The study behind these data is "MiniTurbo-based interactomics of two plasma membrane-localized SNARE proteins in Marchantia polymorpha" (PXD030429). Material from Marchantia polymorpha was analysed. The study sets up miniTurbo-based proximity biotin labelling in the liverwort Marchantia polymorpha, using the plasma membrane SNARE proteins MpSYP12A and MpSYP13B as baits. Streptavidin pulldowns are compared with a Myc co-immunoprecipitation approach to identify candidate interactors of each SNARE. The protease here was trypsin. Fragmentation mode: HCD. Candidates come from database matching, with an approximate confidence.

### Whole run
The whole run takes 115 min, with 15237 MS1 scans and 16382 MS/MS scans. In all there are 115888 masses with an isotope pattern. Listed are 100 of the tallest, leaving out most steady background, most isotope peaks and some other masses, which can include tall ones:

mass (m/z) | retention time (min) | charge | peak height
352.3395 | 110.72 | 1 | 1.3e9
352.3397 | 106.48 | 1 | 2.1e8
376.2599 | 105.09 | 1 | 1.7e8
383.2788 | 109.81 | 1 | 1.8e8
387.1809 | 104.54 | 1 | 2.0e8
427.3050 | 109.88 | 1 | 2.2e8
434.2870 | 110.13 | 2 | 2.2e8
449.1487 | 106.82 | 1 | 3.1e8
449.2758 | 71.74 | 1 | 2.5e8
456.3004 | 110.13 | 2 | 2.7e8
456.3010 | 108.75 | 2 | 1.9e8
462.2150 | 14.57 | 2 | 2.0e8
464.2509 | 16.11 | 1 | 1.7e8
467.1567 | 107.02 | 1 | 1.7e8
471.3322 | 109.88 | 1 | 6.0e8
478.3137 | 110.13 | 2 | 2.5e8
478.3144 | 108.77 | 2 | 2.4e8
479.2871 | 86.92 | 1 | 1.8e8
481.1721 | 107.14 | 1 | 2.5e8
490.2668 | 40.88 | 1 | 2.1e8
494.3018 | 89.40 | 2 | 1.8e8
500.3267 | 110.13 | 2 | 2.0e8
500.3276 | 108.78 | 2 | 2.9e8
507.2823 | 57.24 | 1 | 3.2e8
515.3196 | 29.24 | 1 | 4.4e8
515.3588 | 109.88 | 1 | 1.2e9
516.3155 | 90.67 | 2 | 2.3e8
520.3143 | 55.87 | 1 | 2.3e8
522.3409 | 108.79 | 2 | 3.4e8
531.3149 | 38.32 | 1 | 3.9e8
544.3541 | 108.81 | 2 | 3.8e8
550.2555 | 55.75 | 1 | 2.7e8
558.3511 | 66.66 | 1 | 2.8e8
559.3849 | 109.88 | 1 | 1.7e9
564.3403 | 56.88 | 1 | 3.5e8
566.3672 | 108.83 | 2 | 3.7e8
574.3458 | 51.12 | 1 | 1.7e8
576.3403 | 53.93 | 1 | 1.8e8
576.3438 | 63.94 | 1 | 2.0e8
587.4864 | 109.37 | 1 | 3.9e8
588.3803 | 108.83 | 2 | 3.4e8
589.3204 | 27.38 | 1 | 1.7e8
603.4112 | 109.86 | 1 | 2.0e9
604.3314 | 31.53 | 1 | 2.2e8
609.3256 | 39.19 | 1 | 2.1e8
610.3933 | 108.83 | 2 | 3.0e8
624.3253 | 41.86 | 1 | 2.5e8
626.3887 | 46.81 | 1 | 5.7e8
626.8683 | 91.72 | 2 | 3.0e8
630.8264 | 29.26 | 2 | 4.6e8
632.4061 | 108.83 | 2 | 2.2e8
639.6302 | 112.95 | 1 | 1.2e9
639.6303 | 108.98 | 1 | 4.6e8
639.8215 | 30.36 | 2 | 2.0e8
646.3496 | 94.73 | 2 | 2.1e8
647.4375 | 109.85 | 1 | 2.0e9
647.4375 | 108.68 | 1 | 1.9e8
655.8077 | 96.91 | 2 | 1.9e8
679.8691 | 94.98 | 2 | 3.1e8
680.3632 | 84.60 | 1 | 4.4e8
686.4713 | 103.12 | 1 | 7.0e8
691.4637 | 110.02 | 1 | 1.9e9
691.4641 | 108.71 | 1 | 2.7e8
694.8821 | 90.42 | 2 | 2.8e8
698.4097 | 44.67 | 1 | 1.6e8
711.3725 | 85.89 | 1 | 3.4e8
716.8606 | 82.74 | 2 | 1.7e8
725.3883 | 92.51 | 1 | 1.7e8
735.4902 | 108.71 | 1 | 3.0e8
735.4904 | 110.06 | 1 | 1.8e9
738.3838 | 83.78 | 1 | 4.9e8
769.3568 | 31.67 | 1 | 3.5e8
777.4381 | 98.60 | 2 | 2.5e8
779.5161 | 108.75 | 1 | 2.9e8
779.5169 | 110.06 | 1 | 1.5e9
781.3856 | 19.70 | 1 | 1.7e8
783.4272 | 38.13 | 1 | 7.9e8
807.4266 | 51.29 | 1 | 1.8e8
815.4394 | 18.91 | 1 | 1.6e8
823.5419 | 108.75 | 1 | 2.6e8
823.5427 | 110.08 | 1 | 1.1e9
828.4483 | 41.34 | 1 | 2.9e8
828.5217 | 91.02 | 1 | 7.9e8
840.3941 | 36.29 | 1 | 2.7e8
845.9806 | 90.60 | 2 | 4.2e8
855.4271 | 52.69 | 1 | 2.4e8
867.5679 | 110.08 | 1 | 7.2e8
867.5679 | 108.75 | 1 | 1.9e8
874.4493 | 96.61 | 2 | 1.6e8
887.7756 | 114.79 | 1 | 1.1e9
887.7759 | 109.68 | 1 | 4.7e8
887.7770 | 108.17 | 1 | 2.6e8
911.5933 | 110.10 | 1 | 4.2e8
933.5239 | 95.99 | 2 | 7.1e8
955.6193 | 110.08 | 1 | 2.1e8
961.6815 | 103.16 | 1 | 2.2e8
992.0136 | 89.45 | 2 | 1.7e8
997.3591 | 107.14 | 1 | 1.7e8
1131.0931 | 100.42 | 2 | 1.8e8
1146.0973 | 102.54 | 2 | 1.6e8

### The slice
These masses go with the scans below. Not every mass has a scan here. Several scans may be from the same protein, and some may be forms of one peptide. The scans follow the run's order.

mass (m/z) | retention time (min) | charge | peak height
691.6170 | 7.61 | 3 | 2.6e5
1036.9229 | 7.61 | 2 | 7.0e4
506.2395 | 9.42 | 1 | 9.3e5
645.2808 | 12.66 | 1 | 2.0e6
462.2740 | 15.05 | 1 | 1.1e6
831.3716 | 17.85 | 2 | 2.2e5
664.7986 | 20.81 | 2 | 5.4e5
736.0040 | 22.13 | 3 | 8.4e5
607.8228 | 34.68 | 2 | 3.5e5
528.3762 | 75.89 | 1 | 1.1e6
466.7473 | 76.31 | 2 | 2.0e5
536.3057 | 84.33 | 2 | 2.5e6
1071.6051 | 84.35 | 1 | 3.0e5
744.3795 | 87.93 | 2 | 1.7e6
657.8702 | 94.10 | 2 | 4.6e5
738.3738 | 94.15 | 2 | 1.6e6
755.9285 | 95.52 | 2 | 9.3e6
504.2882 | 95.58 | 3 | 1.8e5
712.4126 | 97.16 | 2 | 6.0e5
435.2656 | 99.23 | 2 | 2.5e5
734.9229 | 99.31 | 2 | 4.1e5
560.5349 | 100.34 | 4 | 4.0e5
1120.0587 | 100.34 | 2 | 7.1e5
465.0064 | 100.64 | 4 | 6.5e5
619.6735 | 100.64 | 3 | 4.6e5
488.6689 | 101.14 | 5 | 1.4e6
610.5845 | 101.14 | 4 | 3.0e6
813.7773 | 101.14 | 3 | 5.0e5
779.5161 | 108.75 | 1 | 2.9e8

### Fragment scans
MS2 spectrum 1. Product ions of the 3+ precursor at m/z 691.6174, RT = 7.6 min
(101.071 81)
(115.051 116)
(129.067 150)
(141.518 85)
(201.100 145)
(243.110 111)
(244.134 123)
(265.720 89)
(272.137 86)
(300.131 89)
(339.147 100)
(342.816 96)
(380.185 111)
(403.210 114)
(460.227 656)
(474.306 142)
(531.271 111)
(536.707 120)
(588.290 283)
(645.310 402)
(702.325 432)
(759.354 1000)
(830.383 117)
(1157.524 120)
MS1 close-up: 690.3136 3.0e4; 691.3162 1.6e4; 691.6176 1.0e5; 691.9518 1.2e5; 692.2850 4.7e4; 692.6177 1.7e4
Candidate sequences:
* AGNNEEGGDGGGGGGGAGGGGAGGNGR (0.90)
Peak annotations: a2 101.071, internal GG 115.051, b2 129.067, b3 243.110, internal AGGN 300.131, b4-H2O 339.147, y10++ 380.185, y4 403.210, y5 460.227, y6 531.271, y7 588.290, y8 645.310, y9 702.325, y10 759.354, y11 830.383

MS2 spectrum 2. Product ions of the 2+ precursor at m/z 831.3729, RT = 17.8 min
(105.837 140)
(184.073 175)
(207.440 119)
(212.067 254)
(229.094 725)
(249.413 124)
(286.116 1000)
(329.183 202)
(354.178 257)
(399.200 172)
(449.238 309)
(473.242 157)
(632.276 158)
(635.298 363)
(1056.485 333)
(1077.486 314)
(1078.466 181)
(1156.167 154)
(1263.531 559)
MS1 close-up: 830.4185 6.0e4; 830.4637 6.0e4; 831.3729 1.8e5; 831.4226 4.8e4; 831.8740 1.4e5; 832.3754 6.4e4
Candidate sequences:
* NNGLGEGQEQGESTNK (0.90)
Peak annotations: b2-NH3 212.067, b2 229.094, b3 286.116, b4 399.200, y4 449.238, y12++ 632.276, y6 635.298, y10 1077.486, y12 1263.531

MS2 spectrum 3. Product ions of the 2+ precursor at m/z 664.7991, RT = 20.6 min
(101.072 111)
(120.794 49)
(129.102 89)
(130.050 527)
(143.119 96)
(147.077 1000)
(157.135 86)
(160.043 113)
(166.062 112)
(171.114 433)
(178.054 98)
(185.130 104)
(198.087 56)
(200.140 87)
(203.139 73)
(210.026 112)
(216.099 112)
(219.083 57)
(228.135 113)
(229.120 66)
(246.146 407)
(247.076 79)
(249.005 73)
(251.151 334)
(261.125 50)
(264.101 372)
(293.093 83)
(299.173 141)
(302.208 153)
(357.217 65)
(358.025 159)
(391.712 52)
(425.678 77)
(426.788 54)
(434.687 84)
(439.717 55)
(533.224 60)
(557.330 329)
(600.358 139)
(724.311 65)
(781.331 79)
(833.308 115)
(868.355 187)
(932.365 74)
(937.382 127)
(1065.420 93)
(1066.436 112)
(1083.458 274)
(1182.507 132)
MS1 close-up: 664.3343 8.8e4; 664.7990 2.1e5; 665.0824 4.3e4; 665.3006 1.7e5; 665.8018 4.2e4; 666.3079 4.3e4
Candidate sequences:
* IHPTDC[+57.0215]GSSQVQ (0.99)
Peak annotations: immonium Q 101.072, y1-NH3 130.050, y1 147.077, internal SQ-H2O 198.087, internal SQ 216.099, y2-H2O 228.135, y2-NH3 229.120, y2 246.146, b2 251.151, b8-H2O++ 425.678, b8++ 434.687, b10-H2O++ 533.224, b6 724.311, b7 781.331, b9-H2O 937.382, b10-NH3 1066.436, b10 1083.458

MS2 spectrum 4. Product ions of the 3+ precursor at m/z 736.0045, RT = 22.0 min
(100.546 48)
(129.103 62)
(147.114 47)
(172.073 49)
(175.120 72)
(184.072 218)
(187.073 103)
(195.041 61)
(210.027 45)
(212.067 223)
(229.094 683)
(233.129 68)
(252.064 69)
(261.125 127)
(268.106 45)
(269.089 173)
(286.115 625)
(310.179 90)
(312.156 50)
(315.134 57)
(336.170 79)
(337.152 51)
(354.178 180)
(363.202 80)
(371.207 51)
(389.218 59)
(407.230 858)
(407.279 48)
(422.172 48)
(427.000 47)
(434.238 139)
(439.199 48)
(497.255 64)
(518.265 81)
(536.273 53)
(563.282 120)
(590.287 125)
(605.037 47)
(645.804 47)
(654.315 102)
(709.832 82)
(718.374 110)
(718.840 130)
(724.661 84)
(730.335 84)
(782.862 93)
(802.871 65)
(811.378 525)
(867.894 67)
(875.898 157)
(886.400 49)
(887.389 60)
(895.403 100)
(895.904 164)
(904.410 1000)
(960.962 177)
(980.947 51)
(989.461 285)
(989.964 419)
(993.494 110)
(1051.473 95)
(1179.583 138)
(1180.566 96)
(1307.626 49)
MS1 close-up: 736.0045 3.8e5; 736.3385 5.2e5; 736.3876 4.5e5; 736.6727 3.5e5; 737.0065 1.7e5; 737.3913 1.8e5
Relative to scan 2, this peptide measures about 544.26 Da heavier. The peaks in common include that scan's b2 and b3. Moved by the same mass, divided by the ion's charge: that scan's y4 to 993.494 (y9 here), y6 to 1179.583 (y11 here), y12++ to 904.410 (y17++ here).
Candidate sequences:
* NNGLGEGQEQGESTNKEASTR (0.99)
Peak annotations: internal NG 172.073, y1 175.120, internal GE 187.073, b2-NH3 212.067, b2 229.094, b3-H2O 268.106, b3-NH3 269.089, b3 286.115, internal EGQ 315.134, y3 363.202, y4 434.238, b5-NH3 439.199, y9++ 497.255, y5 563.282, y11++ 590.287, y12-NH3++ 645.804, y12++ 654.315, y13-H2O++ 709.832, y13++ 718.840, prec-NH3+++ 730.335, y14++ 782.862, y15-NH3++ 802.871, y15++ 811.378, y16++ 875.898, y17-H2O++ 895.403, y17-NH3++ 895.904, y17++ 904.410, y18++ 960.962, y19-NH3++ 980.947, y19++ 989.461, y19++ iso1 989.964, y9 993.494, y11 1179.583, y12 1307.626

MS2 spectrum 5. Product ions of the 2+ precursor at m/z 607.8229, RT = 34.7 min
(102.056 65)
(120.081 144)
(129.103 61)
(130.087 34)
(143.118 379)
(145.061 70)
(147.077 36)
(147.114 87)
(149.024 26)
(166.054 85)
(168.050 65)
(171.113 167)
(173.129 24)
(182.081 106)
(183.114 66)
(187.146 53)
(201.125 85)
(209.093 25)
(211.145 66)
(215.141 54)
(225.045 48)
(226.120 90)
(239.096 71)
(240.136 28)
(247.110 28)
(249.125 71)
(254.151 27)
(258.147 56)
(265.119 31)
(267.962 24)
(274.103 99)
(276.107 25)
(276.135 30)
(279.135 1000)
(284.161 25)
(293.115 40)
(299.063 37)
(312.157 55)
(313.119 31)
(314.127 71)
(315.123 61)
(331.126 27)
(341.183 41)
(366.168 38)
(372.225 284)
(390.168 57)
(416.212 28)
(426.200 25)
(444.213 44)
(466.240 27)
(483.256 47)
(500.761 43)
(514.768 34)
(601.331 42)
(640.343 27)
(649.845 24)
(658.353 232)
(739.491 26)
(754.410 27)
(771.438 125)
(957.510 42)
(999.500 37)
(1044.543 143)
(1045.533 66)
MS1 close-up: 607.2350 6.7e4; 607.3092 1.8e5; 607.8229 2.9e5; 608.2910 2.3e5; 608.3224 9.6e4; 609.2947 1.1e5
Candidate sequences:
* GISGELGTQPQK (0.99)
Peak annotations: immonium E 102.056, y1-H2O 129.103, y1-NH3 130.087, a2 143.118, y1 147.114, b2 171.113, b3-H2O 240.136, b3 258.147, internal SGE 274.103, y3 372.225, b5-H2O 426.200, b5 444.213, y4-NH3 483.256, y5 601.331, y6-H2O 640.343, y6 658.353, y7-NH3 754.410, y7 771.438, y9 957.510, y10 1044.543

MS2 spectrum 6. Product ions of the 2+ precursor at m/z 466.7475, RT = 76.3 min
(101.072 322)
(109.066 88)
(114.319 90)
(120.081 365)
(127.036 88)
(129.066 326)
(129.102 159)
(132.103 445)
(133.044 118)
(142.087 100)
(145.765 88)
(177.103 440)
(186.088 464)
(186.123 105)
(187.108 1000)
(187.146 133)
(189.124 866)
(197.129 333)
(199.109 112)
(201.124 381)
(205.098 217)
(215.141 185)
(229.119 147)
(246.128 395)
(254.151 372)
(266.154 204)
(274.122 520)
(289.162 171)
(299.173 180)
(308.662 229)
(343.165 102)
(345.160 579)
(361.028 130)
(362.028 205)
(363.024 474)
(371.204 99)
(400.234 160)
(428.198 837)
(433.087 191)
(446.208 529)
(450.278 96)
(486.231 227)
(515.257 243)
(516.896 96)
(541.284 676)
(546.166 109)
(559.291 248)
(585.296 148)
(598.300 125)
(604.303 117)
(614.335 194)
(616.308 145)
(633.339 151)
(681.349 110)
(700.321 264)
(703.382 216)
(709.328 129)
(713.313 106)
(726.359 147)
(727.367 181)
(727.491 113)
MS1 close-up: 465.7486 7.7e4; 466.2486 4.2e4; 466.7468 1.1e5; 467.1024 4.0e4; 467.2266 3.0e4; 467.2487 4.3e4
Candidate sequences:
* C[+57.0215]LATIGQIG (0.99)
Peak annotations: immonium Q 101.072, a1 133.044, y2 189.124, a2 246.128, b2 274.122, y3-H2O 299.173, b3 345.160, b4-H2O 428.198, b4 446.208, b5-H2O 541.284, b5 559.291, b6-H2O 598.300, b6 616.308, b7-H2O 726.359

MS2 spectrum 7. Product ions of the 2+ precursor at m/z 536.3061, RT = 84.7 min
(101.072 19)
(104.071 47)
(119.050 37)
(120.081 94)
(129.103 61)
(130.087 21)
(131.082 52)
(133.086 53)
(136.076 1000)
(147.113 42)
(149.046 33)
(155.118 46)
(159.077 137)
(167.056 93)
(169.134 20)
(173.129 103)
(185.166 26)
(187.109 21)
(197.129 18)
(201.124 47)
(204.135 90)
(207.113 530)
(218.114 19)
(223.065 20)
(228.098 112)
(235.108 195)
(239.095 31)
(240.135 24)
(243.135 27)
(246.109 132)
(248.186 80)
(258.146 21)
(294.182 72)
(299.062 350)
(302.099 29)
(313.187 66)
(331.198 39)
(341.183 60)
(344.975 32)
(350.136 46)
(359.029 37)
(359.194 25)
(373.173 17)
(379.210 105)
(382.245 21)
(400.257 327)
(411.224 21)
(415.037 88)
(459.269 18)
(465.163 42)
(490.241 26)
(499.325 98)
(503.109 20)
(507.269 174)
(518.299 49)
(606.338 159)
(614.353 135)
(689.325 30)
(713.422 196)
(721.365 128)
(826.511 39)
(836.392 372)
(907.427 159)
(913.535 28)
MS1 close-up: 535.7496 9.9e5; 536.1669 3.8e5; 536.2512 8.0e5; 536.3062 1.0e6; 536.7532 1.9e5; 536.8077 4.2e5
Candidate sequences:
* TGSIVDVPVGK (0.99)
Peak annotations: y1-H2O 129.103, y1-NH3 130.087, a2 131.082, y1 147.113, b2 159.077, y2-NH3 187.109, y2 204.135, a3 218.114, b3-H2O 228.098, internal GSI-H2O 240.135, b3 246.109, internal GSI 258.146, a4 331.198, b4-H2O 341.183, b4 359.194, y4-H2O 382.245, y4 400.257, internal VDVP 411.224, y5 499.325, y6 614.353, y7 713.422, y8 826.511, y9 913.535

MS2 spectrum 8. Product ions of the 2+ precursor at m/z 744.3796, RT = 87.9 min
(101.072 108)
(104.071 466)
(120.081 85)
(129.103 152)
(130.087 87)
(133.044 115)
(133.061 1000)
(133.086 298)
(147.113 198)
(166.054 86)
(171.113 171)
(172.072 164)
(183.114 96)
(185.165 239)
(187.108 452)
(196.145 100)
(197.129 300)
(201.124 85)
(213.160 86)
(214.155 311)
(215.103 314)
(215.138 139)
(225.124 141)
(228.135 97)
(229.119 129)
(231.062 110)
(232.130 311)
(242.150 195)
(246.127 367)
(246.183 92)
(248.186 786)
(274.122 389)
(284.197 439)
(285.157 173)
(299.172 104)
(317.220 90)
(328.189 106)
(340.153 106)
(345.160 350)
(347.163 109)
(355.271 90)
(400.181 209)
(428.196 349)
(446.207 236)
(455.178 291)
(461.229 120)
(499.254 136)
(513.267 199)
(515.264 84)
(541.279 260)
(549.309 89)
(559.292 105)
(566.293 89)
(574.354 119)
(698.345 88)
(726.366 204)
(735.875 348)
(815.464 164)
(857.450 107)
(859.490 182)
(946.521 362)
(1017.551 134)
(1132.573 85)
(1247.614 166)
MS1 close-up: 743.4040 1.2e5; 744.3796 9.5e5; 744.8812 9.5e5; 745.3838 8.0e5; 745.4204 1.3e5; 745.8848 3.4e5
Compared with scan 6, this peptide measures about 555.26 Da heavier. Shared peaks include that scan's b2, b3, b4 and b5.
Candidate sequences:
* C[+57.0215]LATIGQIGNIDVN (0.99)
Peak annotations: immonium Q 101.072, a1 133.044, y1 133.061, y2-NH3 215.103, y2 232.130, a2 246.127, b2 274.122, internal IGN 285.157, internal IGQ 299.172, internal IDV 328.189, b3 345.160, internal GNID 400.181, b4-H2O 428.196, b4 446.207, b5-H2O 541.279, b5 559.292, b7-H2O 726.366, prec-NH3++ 735.875, b8 857.450

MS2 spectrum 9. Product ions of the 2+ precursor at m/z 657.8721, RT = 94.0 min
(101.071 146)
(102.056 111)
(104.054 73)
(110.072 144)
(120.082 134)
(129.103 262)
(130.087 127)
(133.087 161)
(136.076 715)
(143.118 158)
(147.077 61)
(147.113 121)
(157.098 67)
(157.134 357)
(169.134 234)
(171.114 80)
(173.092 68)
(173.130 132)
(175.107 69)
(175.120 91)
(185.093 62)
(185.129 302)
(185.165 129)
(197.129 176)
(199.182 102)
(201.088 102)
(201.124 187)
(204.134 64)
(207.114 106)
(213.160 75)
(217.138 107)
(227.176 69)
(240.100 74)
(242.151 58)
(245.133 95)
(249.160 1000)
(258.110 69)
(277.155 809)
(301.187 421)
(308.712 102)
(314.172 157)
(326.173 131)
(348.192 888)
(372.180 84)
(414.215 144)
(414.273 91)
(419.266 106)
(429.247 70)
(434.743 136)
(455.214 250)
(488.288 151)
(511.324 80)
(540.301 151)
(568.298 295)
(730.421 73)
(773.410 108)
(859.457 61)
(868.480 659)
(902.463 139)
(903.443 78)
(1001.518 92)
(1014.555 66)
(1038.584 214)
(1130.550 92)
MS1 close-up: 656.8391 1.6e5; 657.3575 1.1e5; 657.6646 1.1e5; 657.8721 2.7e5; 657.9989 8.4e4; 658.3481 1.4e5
Candidate sequences:
* YIAVPVEELPGK (0.99)
Peak annotations: immonium E 102.056, y1-H2O 129.103, y1-NH3 130.087, immonium Y 136.076, internal AV-CO 143.118, y1 147.113, internal IA-CO 157.134, internal VP-CO 169.134, internal AV 171.114, internal IA 185.129, internal VP 197.129, y2 204.134, a2 249.160, b2 277.155, y3 301.187, internal PVE 326.173, b3 348.192, internal EEL 372.180, y4 414.273, b4-H2O 429.247, y8++ 434.743, internal PVEE 455.214, internal PVEEL 568.298, y8 868.480, b9 1014.555, y10 1038.584

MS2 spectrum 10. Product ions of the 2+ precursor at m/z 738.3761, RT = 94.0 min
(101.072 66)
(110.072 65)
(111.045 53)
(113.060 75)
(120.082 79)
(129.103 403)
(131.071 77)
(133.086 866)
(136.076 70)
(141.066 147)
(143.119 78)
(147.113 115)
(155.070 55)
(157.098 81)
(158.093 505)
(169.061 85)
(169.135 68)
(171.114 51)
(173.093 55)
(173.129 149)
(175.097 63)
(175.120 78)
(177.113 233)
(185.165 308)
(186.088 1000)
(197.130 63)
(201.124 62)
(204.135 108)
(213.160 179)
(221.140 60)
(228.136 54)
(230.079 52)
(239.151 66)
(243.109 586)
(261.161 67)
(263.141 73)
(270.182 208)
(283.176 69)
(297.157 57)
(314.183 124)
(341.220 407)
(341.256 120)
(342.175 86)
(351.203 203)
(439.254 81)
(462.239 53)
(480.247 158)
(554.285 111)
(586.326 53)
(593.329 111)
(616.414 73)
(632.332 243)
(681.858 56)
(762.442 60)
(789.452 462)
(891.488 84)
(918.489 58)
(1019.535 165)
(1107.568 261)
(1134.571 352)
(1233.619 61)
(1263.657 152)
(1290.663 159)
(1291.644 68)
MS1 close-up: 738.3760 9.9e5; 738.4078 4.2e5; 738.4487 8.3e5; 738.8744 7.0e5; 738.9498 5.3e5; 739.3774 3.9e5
Candidate sequences:
* NAGVDTEPVLEFGK (0.99)
Peak annotations: immonium F 120.082, y1-H2O 129.103, y1 147.113, internal GV 157.098, a2 158.093, b2-NH3 169.061, internal PV-CO 169.135, internal VL-CO 185.165, b2 186.088, internal PV 197.130, y2 204.135, internal VL 213.160, internal AGV 228.136, b3 243.109, a4 314.183, b4 342.175, y3 351.203, internal EPVL 439.254, y4-H2O 462.239, y4 480.247, internal PVLEF 586.326, y5 593.329, y7 789.452, y8 918.489, y9 1019.535, y10 1134.571, y12 1290.663

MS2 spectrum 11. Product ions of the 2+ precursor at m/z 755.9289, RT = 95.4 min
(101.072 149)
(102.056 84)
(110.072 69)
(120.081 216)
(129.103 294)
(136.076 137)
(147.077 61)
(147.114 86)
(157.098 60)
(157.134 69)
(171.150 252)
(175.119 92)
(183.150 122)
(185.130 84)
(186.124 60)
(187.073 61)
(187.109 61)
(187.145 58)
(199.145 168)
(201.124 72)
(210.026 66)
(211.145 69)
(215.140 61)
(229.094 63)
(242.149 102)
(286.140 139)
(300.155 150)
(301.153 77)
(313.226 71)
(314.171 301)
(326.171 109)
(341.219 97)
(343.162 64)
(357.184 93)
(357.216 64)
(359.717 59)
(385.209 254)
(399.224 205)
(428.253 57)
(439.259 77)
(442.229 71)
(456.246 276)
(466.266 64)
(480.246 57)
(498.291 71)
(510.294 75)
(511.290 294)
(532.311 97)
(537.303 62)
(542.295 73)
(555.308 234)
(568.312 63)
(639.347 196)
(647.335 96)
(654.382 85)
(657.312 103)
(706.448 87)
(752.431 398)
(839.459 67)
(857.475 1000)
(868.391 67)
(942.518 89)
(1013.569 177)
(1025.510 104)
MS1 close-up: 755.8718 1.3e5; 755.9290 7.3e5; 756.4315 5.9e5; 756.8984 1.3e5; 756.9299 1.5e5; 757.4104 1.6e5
Candidate sequences:
* VVDALGVPIDGKGALS (0.99)
Peak annotations: a2 171.150, b2 199.145, y2-H2O 201.124, internal ALG 242.149, internal VDA 286.140, internal DAL 300.155, internal DGK 301.153, b3 314.171, internal PID 326.171, internal ALGV 341.219, a4 357.216, b4 385.209, internal VDAL 399.224, b5 498.291, internal PIDGK 511.290, y6 532.311, b6-H2O 537.303, b6 555.308, internal PIDGKG 568.312, y7 647.335, b7 654.382, y9-H2O 839.459, y9 857.475, y11 1013.569

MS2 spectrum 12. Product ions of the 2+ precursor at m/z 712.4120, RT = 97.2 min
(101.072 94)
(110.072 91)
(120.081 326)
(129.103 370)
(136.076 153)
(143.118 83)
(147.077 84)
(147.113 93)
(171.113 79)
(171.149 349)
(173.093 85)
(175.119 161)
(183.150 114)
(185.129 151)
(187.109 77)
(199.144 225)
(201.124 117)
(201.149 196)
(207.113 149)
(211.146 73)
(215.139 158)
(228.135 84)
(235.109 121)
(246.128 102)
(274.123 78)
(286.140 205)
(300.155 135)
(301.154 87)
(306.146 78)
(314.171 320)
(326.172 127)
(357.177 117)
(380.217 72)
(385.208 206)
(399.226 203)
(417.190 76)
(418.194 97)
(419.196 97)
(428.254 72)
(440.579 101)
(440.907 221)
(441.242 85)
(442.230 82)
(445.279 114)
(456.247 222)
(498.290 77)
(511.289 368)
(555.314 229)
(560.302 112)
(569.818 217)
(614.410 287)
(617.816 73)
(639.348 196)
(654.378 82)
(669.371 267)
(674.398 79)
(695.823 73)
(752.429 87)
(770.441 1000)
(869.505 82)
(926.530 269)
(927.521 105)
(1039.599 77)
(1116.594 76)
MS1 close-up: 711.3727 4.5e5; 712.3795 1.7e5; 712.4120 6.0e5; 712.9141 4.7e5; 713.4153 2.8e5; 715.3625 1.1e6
Compared with scan 11, the neutral mass is about 87.03 Da lighter. Shared peaks include scan 11's b2, b3, b4, b5, b6 and b7. Shifted by that mass: that scan's y6 to 445.279 (y5 here), y7 to 560.302 (y6 here), y9 to 770.441 (y8 here), y11 to 926.530 (y10 here).
Candidate sequences:
* VVDALGVPIDGKGAL (0.99)
Peak annotations: a2 171.149, y2-H2O 185.129, b2 199.144, internal VDA 286.140, internal DAL 300.155, b3 314.171, internal PID 326.172, internal DALG 357.177, b4 385.208, internal VDAL 399.226, y5-NH3 428.254, y5 445.279, b5 498.290, internal PIDGK 511.289, b6 555.314, y6 560.302, b7 654.378, y8-H2O 752.429, y8 770.441, y9 869.505, y10 926.530, y11 1039.599

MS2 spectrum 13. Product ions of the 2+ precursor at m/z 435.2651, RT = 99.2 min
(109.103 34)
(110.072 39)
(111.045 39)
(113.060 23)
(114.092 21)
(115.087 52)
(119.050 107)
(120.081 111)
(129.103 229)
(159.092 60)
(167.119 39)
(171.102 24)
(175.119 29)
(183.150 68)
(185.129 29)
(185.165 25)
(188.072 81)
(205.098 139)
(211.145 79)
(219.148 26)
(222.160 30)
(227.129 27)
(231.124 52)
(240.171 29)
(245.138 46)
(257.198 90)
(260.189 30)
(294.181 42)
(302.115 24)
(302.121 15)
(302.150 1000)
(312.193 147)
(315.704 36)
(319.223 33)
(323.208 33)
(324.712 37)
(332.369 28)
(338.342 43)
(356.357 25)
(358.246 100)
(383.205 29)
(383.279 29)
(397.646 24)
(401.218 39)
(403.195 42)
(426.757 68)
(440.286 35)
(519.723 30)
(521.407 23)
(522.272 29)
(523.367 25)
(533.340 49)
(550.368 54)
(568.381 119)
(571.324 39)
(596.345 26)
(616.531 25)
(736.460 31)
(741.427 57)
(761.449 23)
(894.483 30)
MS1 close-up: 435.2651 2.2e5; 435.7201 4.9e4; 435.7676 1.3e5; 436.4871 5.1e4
Candidate sequences:
* KKPLTPW (0.98)
Peak annotations: immonium W 159.092, internal PL-CO 183.150, y1 205.098, internal PL 211.145, b2-NH3 240.171, b2 257.198, internal PLT-H2O 294.181, y2 302.150, internal PLT 312.193, b6-NH3++ 324.712, y3 403.195, prec-NH3++ 426.757, internal KPLT 440.286, b5-H2O 550.368, b5 568.381, y6 741.427

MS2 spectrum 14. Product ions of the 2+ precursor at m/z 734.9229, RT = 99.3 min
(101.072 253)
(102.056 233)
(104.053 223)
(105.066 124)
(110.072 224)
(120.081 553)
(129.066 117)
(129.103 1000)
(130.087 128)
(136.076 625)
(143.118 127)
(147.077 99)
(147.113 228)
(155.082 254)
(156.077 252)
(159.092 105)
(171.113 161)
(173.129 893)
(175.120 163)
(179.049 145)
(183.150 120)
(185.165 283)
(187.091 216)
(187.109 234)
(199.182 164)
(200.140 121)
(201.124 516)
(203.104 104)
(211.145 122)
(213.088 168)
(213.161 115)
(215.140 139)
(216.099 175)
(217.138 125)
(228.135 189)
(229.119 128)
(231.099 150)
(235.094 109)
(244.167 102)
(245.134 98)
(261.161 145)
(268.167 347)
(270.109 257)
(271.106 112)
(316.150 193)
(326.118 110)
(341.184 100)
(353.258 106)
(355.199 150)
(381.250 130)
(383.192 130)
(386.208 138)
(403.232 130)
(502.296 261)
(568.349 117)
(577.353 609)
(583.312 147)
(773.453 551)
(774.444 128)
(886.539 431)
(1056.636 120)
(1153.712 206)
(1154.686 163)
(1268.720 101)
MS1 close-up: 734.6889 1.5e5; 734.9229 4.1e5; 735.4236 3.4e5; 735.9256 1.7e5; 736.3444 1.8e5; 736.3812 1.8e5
Candidate sequences:
* SIDPGLLSAIVQQK (0.99)
Peak annotations: immonium Q 101.072, y1-H2O 129.103, y1-NH3 130.087, y1 147.113, a2 173.129, b2 201.124, internal PGL 268.167, internal DPG 270.109, b3 316.150, internal PGLL 381.250, internal IDPG 383.192, y3-NH3 386.208, y3 403.232, y4 502.296, y11-H2O++ 568.349, y11++ 577.353, b6 583.312, y7 773.453, y8 886.539, y10 1056.636, y11 1153.712, y12 1268.720

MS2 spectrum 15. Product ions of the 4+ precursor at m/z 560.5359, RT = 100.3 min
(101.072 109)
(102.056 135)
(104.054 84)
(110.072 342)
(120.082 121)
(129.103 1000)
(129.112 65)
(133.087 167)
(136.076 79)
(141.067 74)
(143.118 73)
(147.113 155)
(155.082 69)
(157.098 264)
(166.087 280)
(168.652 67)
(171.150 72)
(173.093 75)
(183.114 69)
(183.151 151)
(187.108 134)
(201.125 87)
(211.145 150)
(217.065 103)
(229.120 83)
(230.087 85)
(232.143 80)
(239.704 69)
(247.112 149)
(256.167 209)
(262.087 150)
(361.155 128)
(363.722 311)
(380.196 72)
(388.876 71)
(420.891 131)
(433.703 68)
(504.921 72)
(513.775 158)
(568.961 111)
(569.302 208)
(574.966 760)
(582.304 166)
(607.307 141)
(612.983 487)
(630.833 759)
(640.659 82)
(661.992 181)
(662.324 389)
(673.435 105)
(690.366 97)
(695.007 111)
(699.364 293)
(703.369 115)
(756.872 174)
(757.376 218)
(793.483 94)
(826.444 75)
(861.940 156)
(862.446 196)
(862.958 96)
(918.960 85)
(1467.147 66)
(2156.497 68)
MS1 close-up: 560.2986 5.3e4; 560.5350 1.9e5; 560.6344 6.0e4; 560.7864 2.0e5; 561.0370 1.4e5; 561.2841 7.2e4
Candidate sequences:
* GVVM[+15.9949]NPIDHPHGGGEGRAPIGR (0.99)
Peak annotations: immonium E 102.056, immonium M 104.054, immonium H 110.072, a2 129.103, b2 157.098, internal PI-CO 183.151, internal ID-CO 201.125, internal PI 211.145, internal ID 229.120, y2 232.143, internal VM[+15.9949] 247.112, b3 256.167, internal M[+15.9949]N 262.087, internal VM[+15.9949]N 361.155, y7++ 363.722, y13+++ 420.891, y15+++ 504.921, y11++ 513.775, y17+++ 574.966, y12++ 582.304, y18+++ 612.983, y13++ 630.833, y19+++ 661.992, y19+++ iso1 662.324, y14-H2O++ 690.366, y20+++ 695.007, y14++ 699.364, y15++ 756.872, y15++ iso1 757.376, y17++ 861.940, y17++ iso1 862.446, y18++ 918.960

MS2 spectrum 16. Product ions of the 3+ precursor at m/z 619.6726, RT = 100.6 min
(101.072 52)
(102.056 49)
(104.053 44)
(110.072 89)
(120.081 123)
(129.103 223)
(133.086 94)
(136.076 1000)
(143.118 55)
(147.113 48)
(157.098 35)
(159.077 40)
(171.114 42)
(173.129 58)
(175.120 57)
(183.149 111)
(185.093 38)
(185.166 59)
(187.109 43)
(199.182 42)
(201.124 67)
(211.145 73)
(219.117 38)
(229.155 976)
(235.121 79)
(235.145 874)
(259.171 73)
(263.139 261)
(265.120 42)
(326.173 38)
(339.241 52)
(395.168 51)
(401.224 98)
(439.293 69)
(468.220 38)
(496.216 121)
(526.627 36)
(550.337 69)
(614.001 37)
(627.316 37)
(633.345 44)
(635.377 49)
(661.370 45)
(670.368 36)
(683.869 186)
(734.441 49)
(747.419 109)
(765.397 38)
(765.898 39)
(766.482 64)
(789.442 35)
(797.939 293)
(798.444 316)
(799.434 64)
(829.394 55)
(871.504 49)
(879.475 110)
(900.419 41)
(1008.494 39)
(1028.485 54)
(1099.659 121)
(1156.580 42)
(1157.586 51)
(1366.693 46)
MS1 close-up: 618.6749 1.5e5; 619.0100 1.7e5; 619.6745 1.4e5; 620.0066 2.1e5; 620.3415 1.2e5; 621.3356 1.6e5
Candidate sequences:
* VYTGAEHPHVAQKPLPL (0.90)
Peak annotations: immonium Q 101.072, immonium E 102.056, immonium H 110.072, immonium Y 136.076, internal VA-CO 143.118, internal TG 159.077, internal VA 171.114, y2-H2O 211.145, y2 229.155, internal HP 235.121, a2 235.145, b2 263.139, internal YT 265.120, internal KPL 339.241, internal GAEH 395.168, y4 439.293, y10++ 550.337, prec-NH3+++ 614.001, y14++ 747.419, y7 766.482, y15++ 797.939, y15++ iso1 798.444, y16++ 879.475, y10 1099.659

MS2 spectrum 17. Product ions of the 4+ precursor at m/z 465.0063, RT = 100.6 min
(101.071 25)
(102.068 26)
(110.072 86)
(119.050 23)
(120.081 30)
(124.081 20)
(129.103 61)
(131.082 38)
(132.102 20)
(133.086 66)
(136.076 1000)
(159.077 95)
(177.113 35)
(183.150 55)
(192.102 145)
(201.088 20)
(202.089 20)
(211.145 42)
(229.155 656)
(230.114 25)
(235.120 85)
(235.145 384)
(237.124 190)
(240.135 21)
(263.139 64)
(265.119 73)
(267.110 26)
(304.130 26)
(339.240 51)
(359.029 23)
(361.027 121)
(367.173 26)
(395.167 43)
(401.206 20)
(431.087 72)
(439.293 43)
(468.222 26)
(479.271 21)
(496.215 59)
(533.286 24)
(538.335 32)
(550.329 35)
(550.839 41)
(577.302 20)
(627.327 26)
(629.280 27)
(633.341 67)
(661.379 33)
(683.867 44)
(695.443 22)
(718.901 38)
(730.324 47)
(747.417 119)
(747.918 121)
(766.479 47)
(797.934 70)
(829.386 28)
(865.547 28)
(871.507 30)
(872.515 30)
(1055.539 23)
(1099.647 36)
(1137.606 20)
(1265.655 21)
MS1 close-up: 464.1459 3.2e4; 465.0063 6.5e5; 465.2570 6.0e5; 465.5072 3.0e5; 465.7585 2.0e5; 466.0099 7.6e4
Same neutral mass as scan 16, at another charge and at about the same time. The peaks in common include that scan's b2, y2, y4, y7, y10, y10++, y14++ and y15++.
Candidate sequences:
* VYTGAEHPHVAQKPLPL (0.99)
Peak annotations: immonium Q 101.071, immonium H 110.072, internal TG-CO 131.082, y1 132.102, immonium Y 136.076, internal TG 159.077, internal AE 201.088, y2-H2O 211.145, y2 229.155, internal TGA 230.114, internal HP 235.120, a2 235.145, internal YT-CO 237.124, b2 263.139, internal YT 265.119, internal EH 267.110, internal KPL 339.240, internal GAEH 395.167, y4 439.293, y10++ 550.329, internal PHVAQK 661.379, y6 695.443, y13++ 718.901, y14++ 747.417, y14++ iso1 747.918, y7 766.479, y15++ 797.934, y8 865.547, y10 1099.647

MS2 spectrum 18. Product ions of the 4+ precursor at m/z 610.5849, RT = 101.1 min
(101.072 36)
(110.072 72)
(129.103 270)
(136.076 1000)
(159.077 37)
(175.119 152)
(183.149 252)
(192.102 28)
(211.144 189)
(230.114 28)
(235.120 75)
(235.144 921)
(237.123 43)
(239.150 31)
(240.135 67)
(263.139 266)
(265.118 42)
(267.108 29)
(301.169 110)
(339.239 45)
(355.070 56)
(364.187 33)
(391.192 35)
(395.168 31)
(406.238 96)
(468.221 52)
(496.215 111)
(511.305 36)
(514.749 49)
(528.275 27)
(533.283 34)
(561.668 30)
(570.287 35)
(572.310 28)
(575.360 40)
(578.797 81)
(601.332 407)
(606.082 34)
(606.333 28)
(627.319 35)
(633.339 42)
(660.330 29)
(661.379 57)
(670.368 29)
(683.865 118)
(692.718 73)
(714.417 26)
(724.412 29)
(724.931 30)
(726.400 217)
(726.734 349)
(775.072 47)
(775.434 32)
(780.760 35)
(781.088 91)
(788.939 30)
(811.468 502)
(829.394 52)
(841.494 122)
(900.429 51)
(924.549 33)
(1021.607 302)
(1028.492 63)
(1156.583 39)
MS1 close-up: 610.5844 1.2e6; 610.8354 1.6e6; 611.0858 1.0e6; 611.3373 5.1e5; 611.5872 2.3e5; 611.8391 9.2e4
Relative to scan 17, this peptide measures about 582.31 Da heavier. Shared peaks include that scan's b2. Moved by the same mass, divided by the ion's charge: scan 17's y1 to 714.417 (y6 here), y2 to 811.468 (y7 here), y4 to 1021.607 (y9 here), y10++ to 841.494 (y15++ here).
Candidate sequences:
* VYTGAEHPHVAQKPLPLPITDR (0.99)
Peak annotations: immonium Q 101.072, immonium H 110.072, immonium Y 136.076, internal TG 159.077, y1 175.119, internal PL-CO 183.149, internal PL 211.144, internal TGA 230.114, internal HP 235.120, a2 235.144, internal YT-CO 237.123, b2 263.139, internal YT 265.118, internal EH 267.108, y5++ 301.169, internal KPL 339.239, b3 364.187, y3 391.192, internal GAEH 395.168, y7++ 406.238, y9++ 511.305, internal PHVAQ 533.283, y10++ 575.360, y5 601.332, prec-H2O++++ 606.082, prec-NH3++++ 606.333, internal PHVAQK 661.379, y19+++ 692.718, y6 714.417, y20+++ 726.400, y20+++ iso1 726.734, y21+++ 780.760, y21+++ iso1 781.088, y7 811.468, y15++ 841.494, y8 924.549, y9 1021.607

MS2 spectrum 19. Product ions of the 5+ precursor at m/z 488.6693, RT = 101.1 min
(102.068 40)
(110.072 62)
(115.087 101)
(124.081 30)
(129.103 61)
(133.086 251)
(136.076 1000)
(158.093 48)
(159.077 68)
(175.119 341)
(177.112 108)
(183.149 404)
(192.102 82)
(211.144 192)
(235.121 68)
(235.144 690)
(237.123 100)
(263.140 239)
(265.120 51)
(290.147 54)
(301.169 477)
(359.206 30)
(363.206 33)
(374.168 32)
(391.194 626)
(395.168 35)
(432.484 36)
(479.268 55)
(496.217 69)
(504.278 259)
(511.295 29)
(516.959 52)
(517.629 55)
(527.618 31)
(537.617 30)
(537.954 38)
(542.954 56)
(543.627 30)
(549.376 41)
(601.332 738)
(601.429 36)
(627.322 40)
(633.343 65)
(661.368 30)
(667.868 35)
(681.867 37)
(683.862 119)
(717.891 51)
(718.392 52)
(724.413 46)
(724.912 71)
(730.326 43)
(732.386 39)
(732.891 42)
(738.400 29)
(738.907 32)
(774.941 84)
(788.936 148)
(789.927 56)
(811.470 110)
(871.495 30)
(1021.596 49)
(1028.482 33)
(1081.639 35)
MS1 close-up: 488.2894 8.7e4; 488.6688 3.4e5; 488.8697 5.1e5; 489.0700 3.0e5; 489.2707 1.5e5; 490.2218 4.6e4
Same neutral mass as scan 18, in a different charge state and at about the same time. Shared peaks include that scan's b2, y1, y3, y5, y5++ and y7.
Candidate sequences:
* VYTGAEHPHVAQKPLPLPITDR (0.90)
Peak annotations: immonium H 110.072, immonium Y 136.076, y1-NH3 158.093, internal TG 159.077, y1 175.119, internal PL-CO 183.149, internal PL 211.144, internal HP 235.121, a2 235.144, internal YT-CO 237.123, b2 263.140, internal YT 265.120, y2 290.147, y5++ 301.169, y3-NH3 374.168, y3 391.194, internal GAEH 395.168, y4 504.278, b15+++ 543.627, y5 601.332, y7 811.470

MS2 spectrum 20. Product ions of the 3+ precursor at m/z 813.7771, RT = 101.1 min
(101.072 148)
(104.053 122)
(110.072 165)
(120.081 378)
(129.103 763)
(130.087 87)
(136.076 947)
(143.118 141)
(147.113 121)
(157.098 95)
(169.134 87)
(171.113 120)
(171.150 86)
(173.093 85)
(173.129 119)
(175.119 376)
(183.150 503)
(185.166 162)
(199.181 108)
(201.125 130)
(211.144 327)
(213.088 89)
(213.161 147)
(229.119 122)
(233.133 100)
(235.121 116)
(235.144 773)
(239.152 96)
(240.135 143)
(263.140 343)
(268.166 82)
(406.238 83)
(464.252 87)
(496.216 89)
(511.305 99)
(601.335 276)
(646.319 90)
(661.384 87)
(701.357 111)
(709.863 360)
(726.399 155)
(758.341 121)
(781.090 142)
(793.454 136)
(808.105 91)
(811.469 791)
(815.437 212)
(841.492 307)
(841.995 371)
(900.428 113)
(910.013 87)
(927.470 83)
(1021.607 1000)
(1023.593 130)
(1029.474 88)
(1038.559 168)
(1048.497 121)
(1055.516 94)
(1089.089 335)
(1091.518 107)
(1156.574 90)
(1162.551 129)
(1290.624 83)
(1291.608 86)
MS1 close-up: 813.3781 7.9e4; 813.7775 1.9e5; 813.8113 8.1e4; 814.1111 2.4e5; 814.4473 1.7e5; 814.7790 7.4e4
The same neutral mass as scan 19, in a different charge state and at about the same time. The peaks in common include that scan's b2, y1, y5 and y7.
Candidate sequences:
* VYTGAEHPHVAQKPLPLPITDR (0.99)
Peak annotations: immonium Q 101.072, immonium H 110.072, immonium Y 136.076, internal VA-CO 143.118, internal VA 171.113, y1 175.119, internal PL-CO 183.150, internal PL 211.144, internal HP 235.121, a2 235.144, b2 263.140, y7++ 406.238, y9++ 511.305, y5 601.335, b13-NH3++ 701.357, b13++ 709.863, y20+++ 726.399, b7 758.341, y7-H2O 793.454, prec-NH3+++ 808.105, y7 811.469, y15++ 841.492, y15++ iso1 841.995, y16++ 910.013, y9 1021.607, y19++ 1038.559, y20++ 1089.089, b10 1091.518, b11 1162.551, b12 1290.624

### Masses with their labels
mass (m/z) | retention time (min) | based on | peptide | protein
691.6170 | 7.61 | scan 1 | AGNNEEGGDGGGGGGGAGGGGAGGNGR | Uncharacterized protein (A0AAF6B7M8)
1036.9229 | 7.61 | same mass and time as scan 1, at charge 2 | AGNNEEGGDGGGGGGGAGGGGAGGNGR | Uncharacterized protein (A0AAF6B7M8)
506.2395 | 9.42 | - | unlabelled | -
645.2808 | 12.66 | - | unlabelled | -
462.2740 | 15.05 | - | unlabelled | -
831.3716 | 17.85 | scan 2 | NNGLGEGQEQGESTNK | Small ribosomal subunit protein uS15c (A0AAF6ATH0)
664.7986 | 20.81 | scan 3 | IHPTDC[+57.0215]GSSQVQ | Small ribosomal subunit protein uS15c (A0AAF6ATH0)
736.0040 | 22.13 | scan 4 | NNGLGEGQEQGESTNKEASTR | Small ribosomal subunit protein uS15c (A0AAF6ATH0)
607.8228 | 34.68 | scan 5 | GISGELGTQPQK | Uncharacterized protein (A0AAF6B7M8)
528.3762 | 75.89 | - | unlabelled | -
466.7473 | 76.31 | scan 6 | C[+57.0215]LATIGQIG | rpl2
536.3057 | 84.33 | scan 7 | TGSIVDVPVGK | ATPA
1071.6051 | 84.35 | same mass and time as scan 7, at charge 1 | TGSIVDVPVGK | ATPA
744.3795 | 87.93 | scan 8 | C[+57.0215]LATIGQIGNIDVN | rpl2
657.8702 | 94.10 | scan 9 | YIAVPVEELPGK | Rhodanese domain-containing protein (A0AAF6BM43)
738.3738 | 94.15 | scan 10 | NAGVDTEPVLEFGK | Rhodanese domain-containing protein (A0AAF6BM43)
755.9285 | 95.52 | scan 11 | VVDALGVPIDGKGALS | ATPA
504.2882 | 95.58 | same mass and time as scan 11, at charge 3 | VVDALGVPIDGKGALS | ATPA
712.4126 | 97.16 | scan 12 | VVDALGVPIDGKGAL | ATPA
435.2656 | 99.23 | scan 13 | KKPLTPW | rpl2
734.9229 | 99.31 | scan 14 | SIDPGLLSAIVQQK | ATPA
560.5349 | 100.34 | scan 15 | GVVM[+15.9949]NPIDHPHGGGEGRAPIGR | rpl2
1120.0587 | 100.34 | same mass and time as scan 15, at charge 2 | GVVM[+15.9949]NPIDHPHGGGEGRAPIGR | rpl2
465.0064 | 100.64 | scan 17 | VYTGAEHPHVAQKPLPL | Ribosomal protein L13 (A0A176WFI2)
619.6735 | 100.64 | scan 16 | VYTGAEHPHVAQKPLPL | Ribosomal protein L13 (A0A176WFI2)
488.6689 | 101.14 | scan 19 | VYTGAEHPHVAQKPLPLPITDR | Ribosomal protein L13 (A0A176WFI2)
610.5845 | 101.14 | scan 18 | VYTGAEHPHVAQKPLPLPITDR | Ribosomal protein L13 (A0A176WFI2)
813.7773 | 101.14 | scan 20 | VYTGAEHPHVAQKPLPLPITDR | Ribosomal protein L13 (A0A176WFI2)
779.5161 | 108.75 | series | probably a PEG-type polymer or detergent, in a series 44.026 Da apart in neutral mass | -

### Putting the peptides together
- Scans 1 and 5: 2 peptides of Uncharacterized protein (Mp_4g08070, A0AAF6B7M8). These scans cover residues 12-38 and 586-597 of its 735 residues.
- Scans 2, 3 and 4: 3 peptides of Small ribosomal subunit protein uS15c (Mp_1g23490, A0AAF6ATH0). These scans cover residues 102-122 and 246-257 of its 327 residues.
- Scans 6, 8, 13 and 15: 4 peptides of Large ribosomal subunit protein uL2c (rpl2, A0A2Z6DT90). These scans cover residues 188-201 and 222-250 of its 277 residues.
- Scans 7, 11, 12 and 14: 4 peptides of ATP synthase subunit alpha, mitochondrial (ATPA, P26854). These scans cover residues 92-102, 108-123 and 473-486 of its 513 residues.
- Scans 9 and 10: 2 peptides of Rhodanese domain-containing protein (Mp_6g00590, A0AAF6BM43). These scans cover residues 160-173 and 278-289 of its 404 residues.
- Scans 16, 17, 18, 19 and 20: 2 peptides of Ribosomal protein L13 (AXG93_2834s1080, A0A176WFI2). These scans cover residues 207-228 of its 235 residues.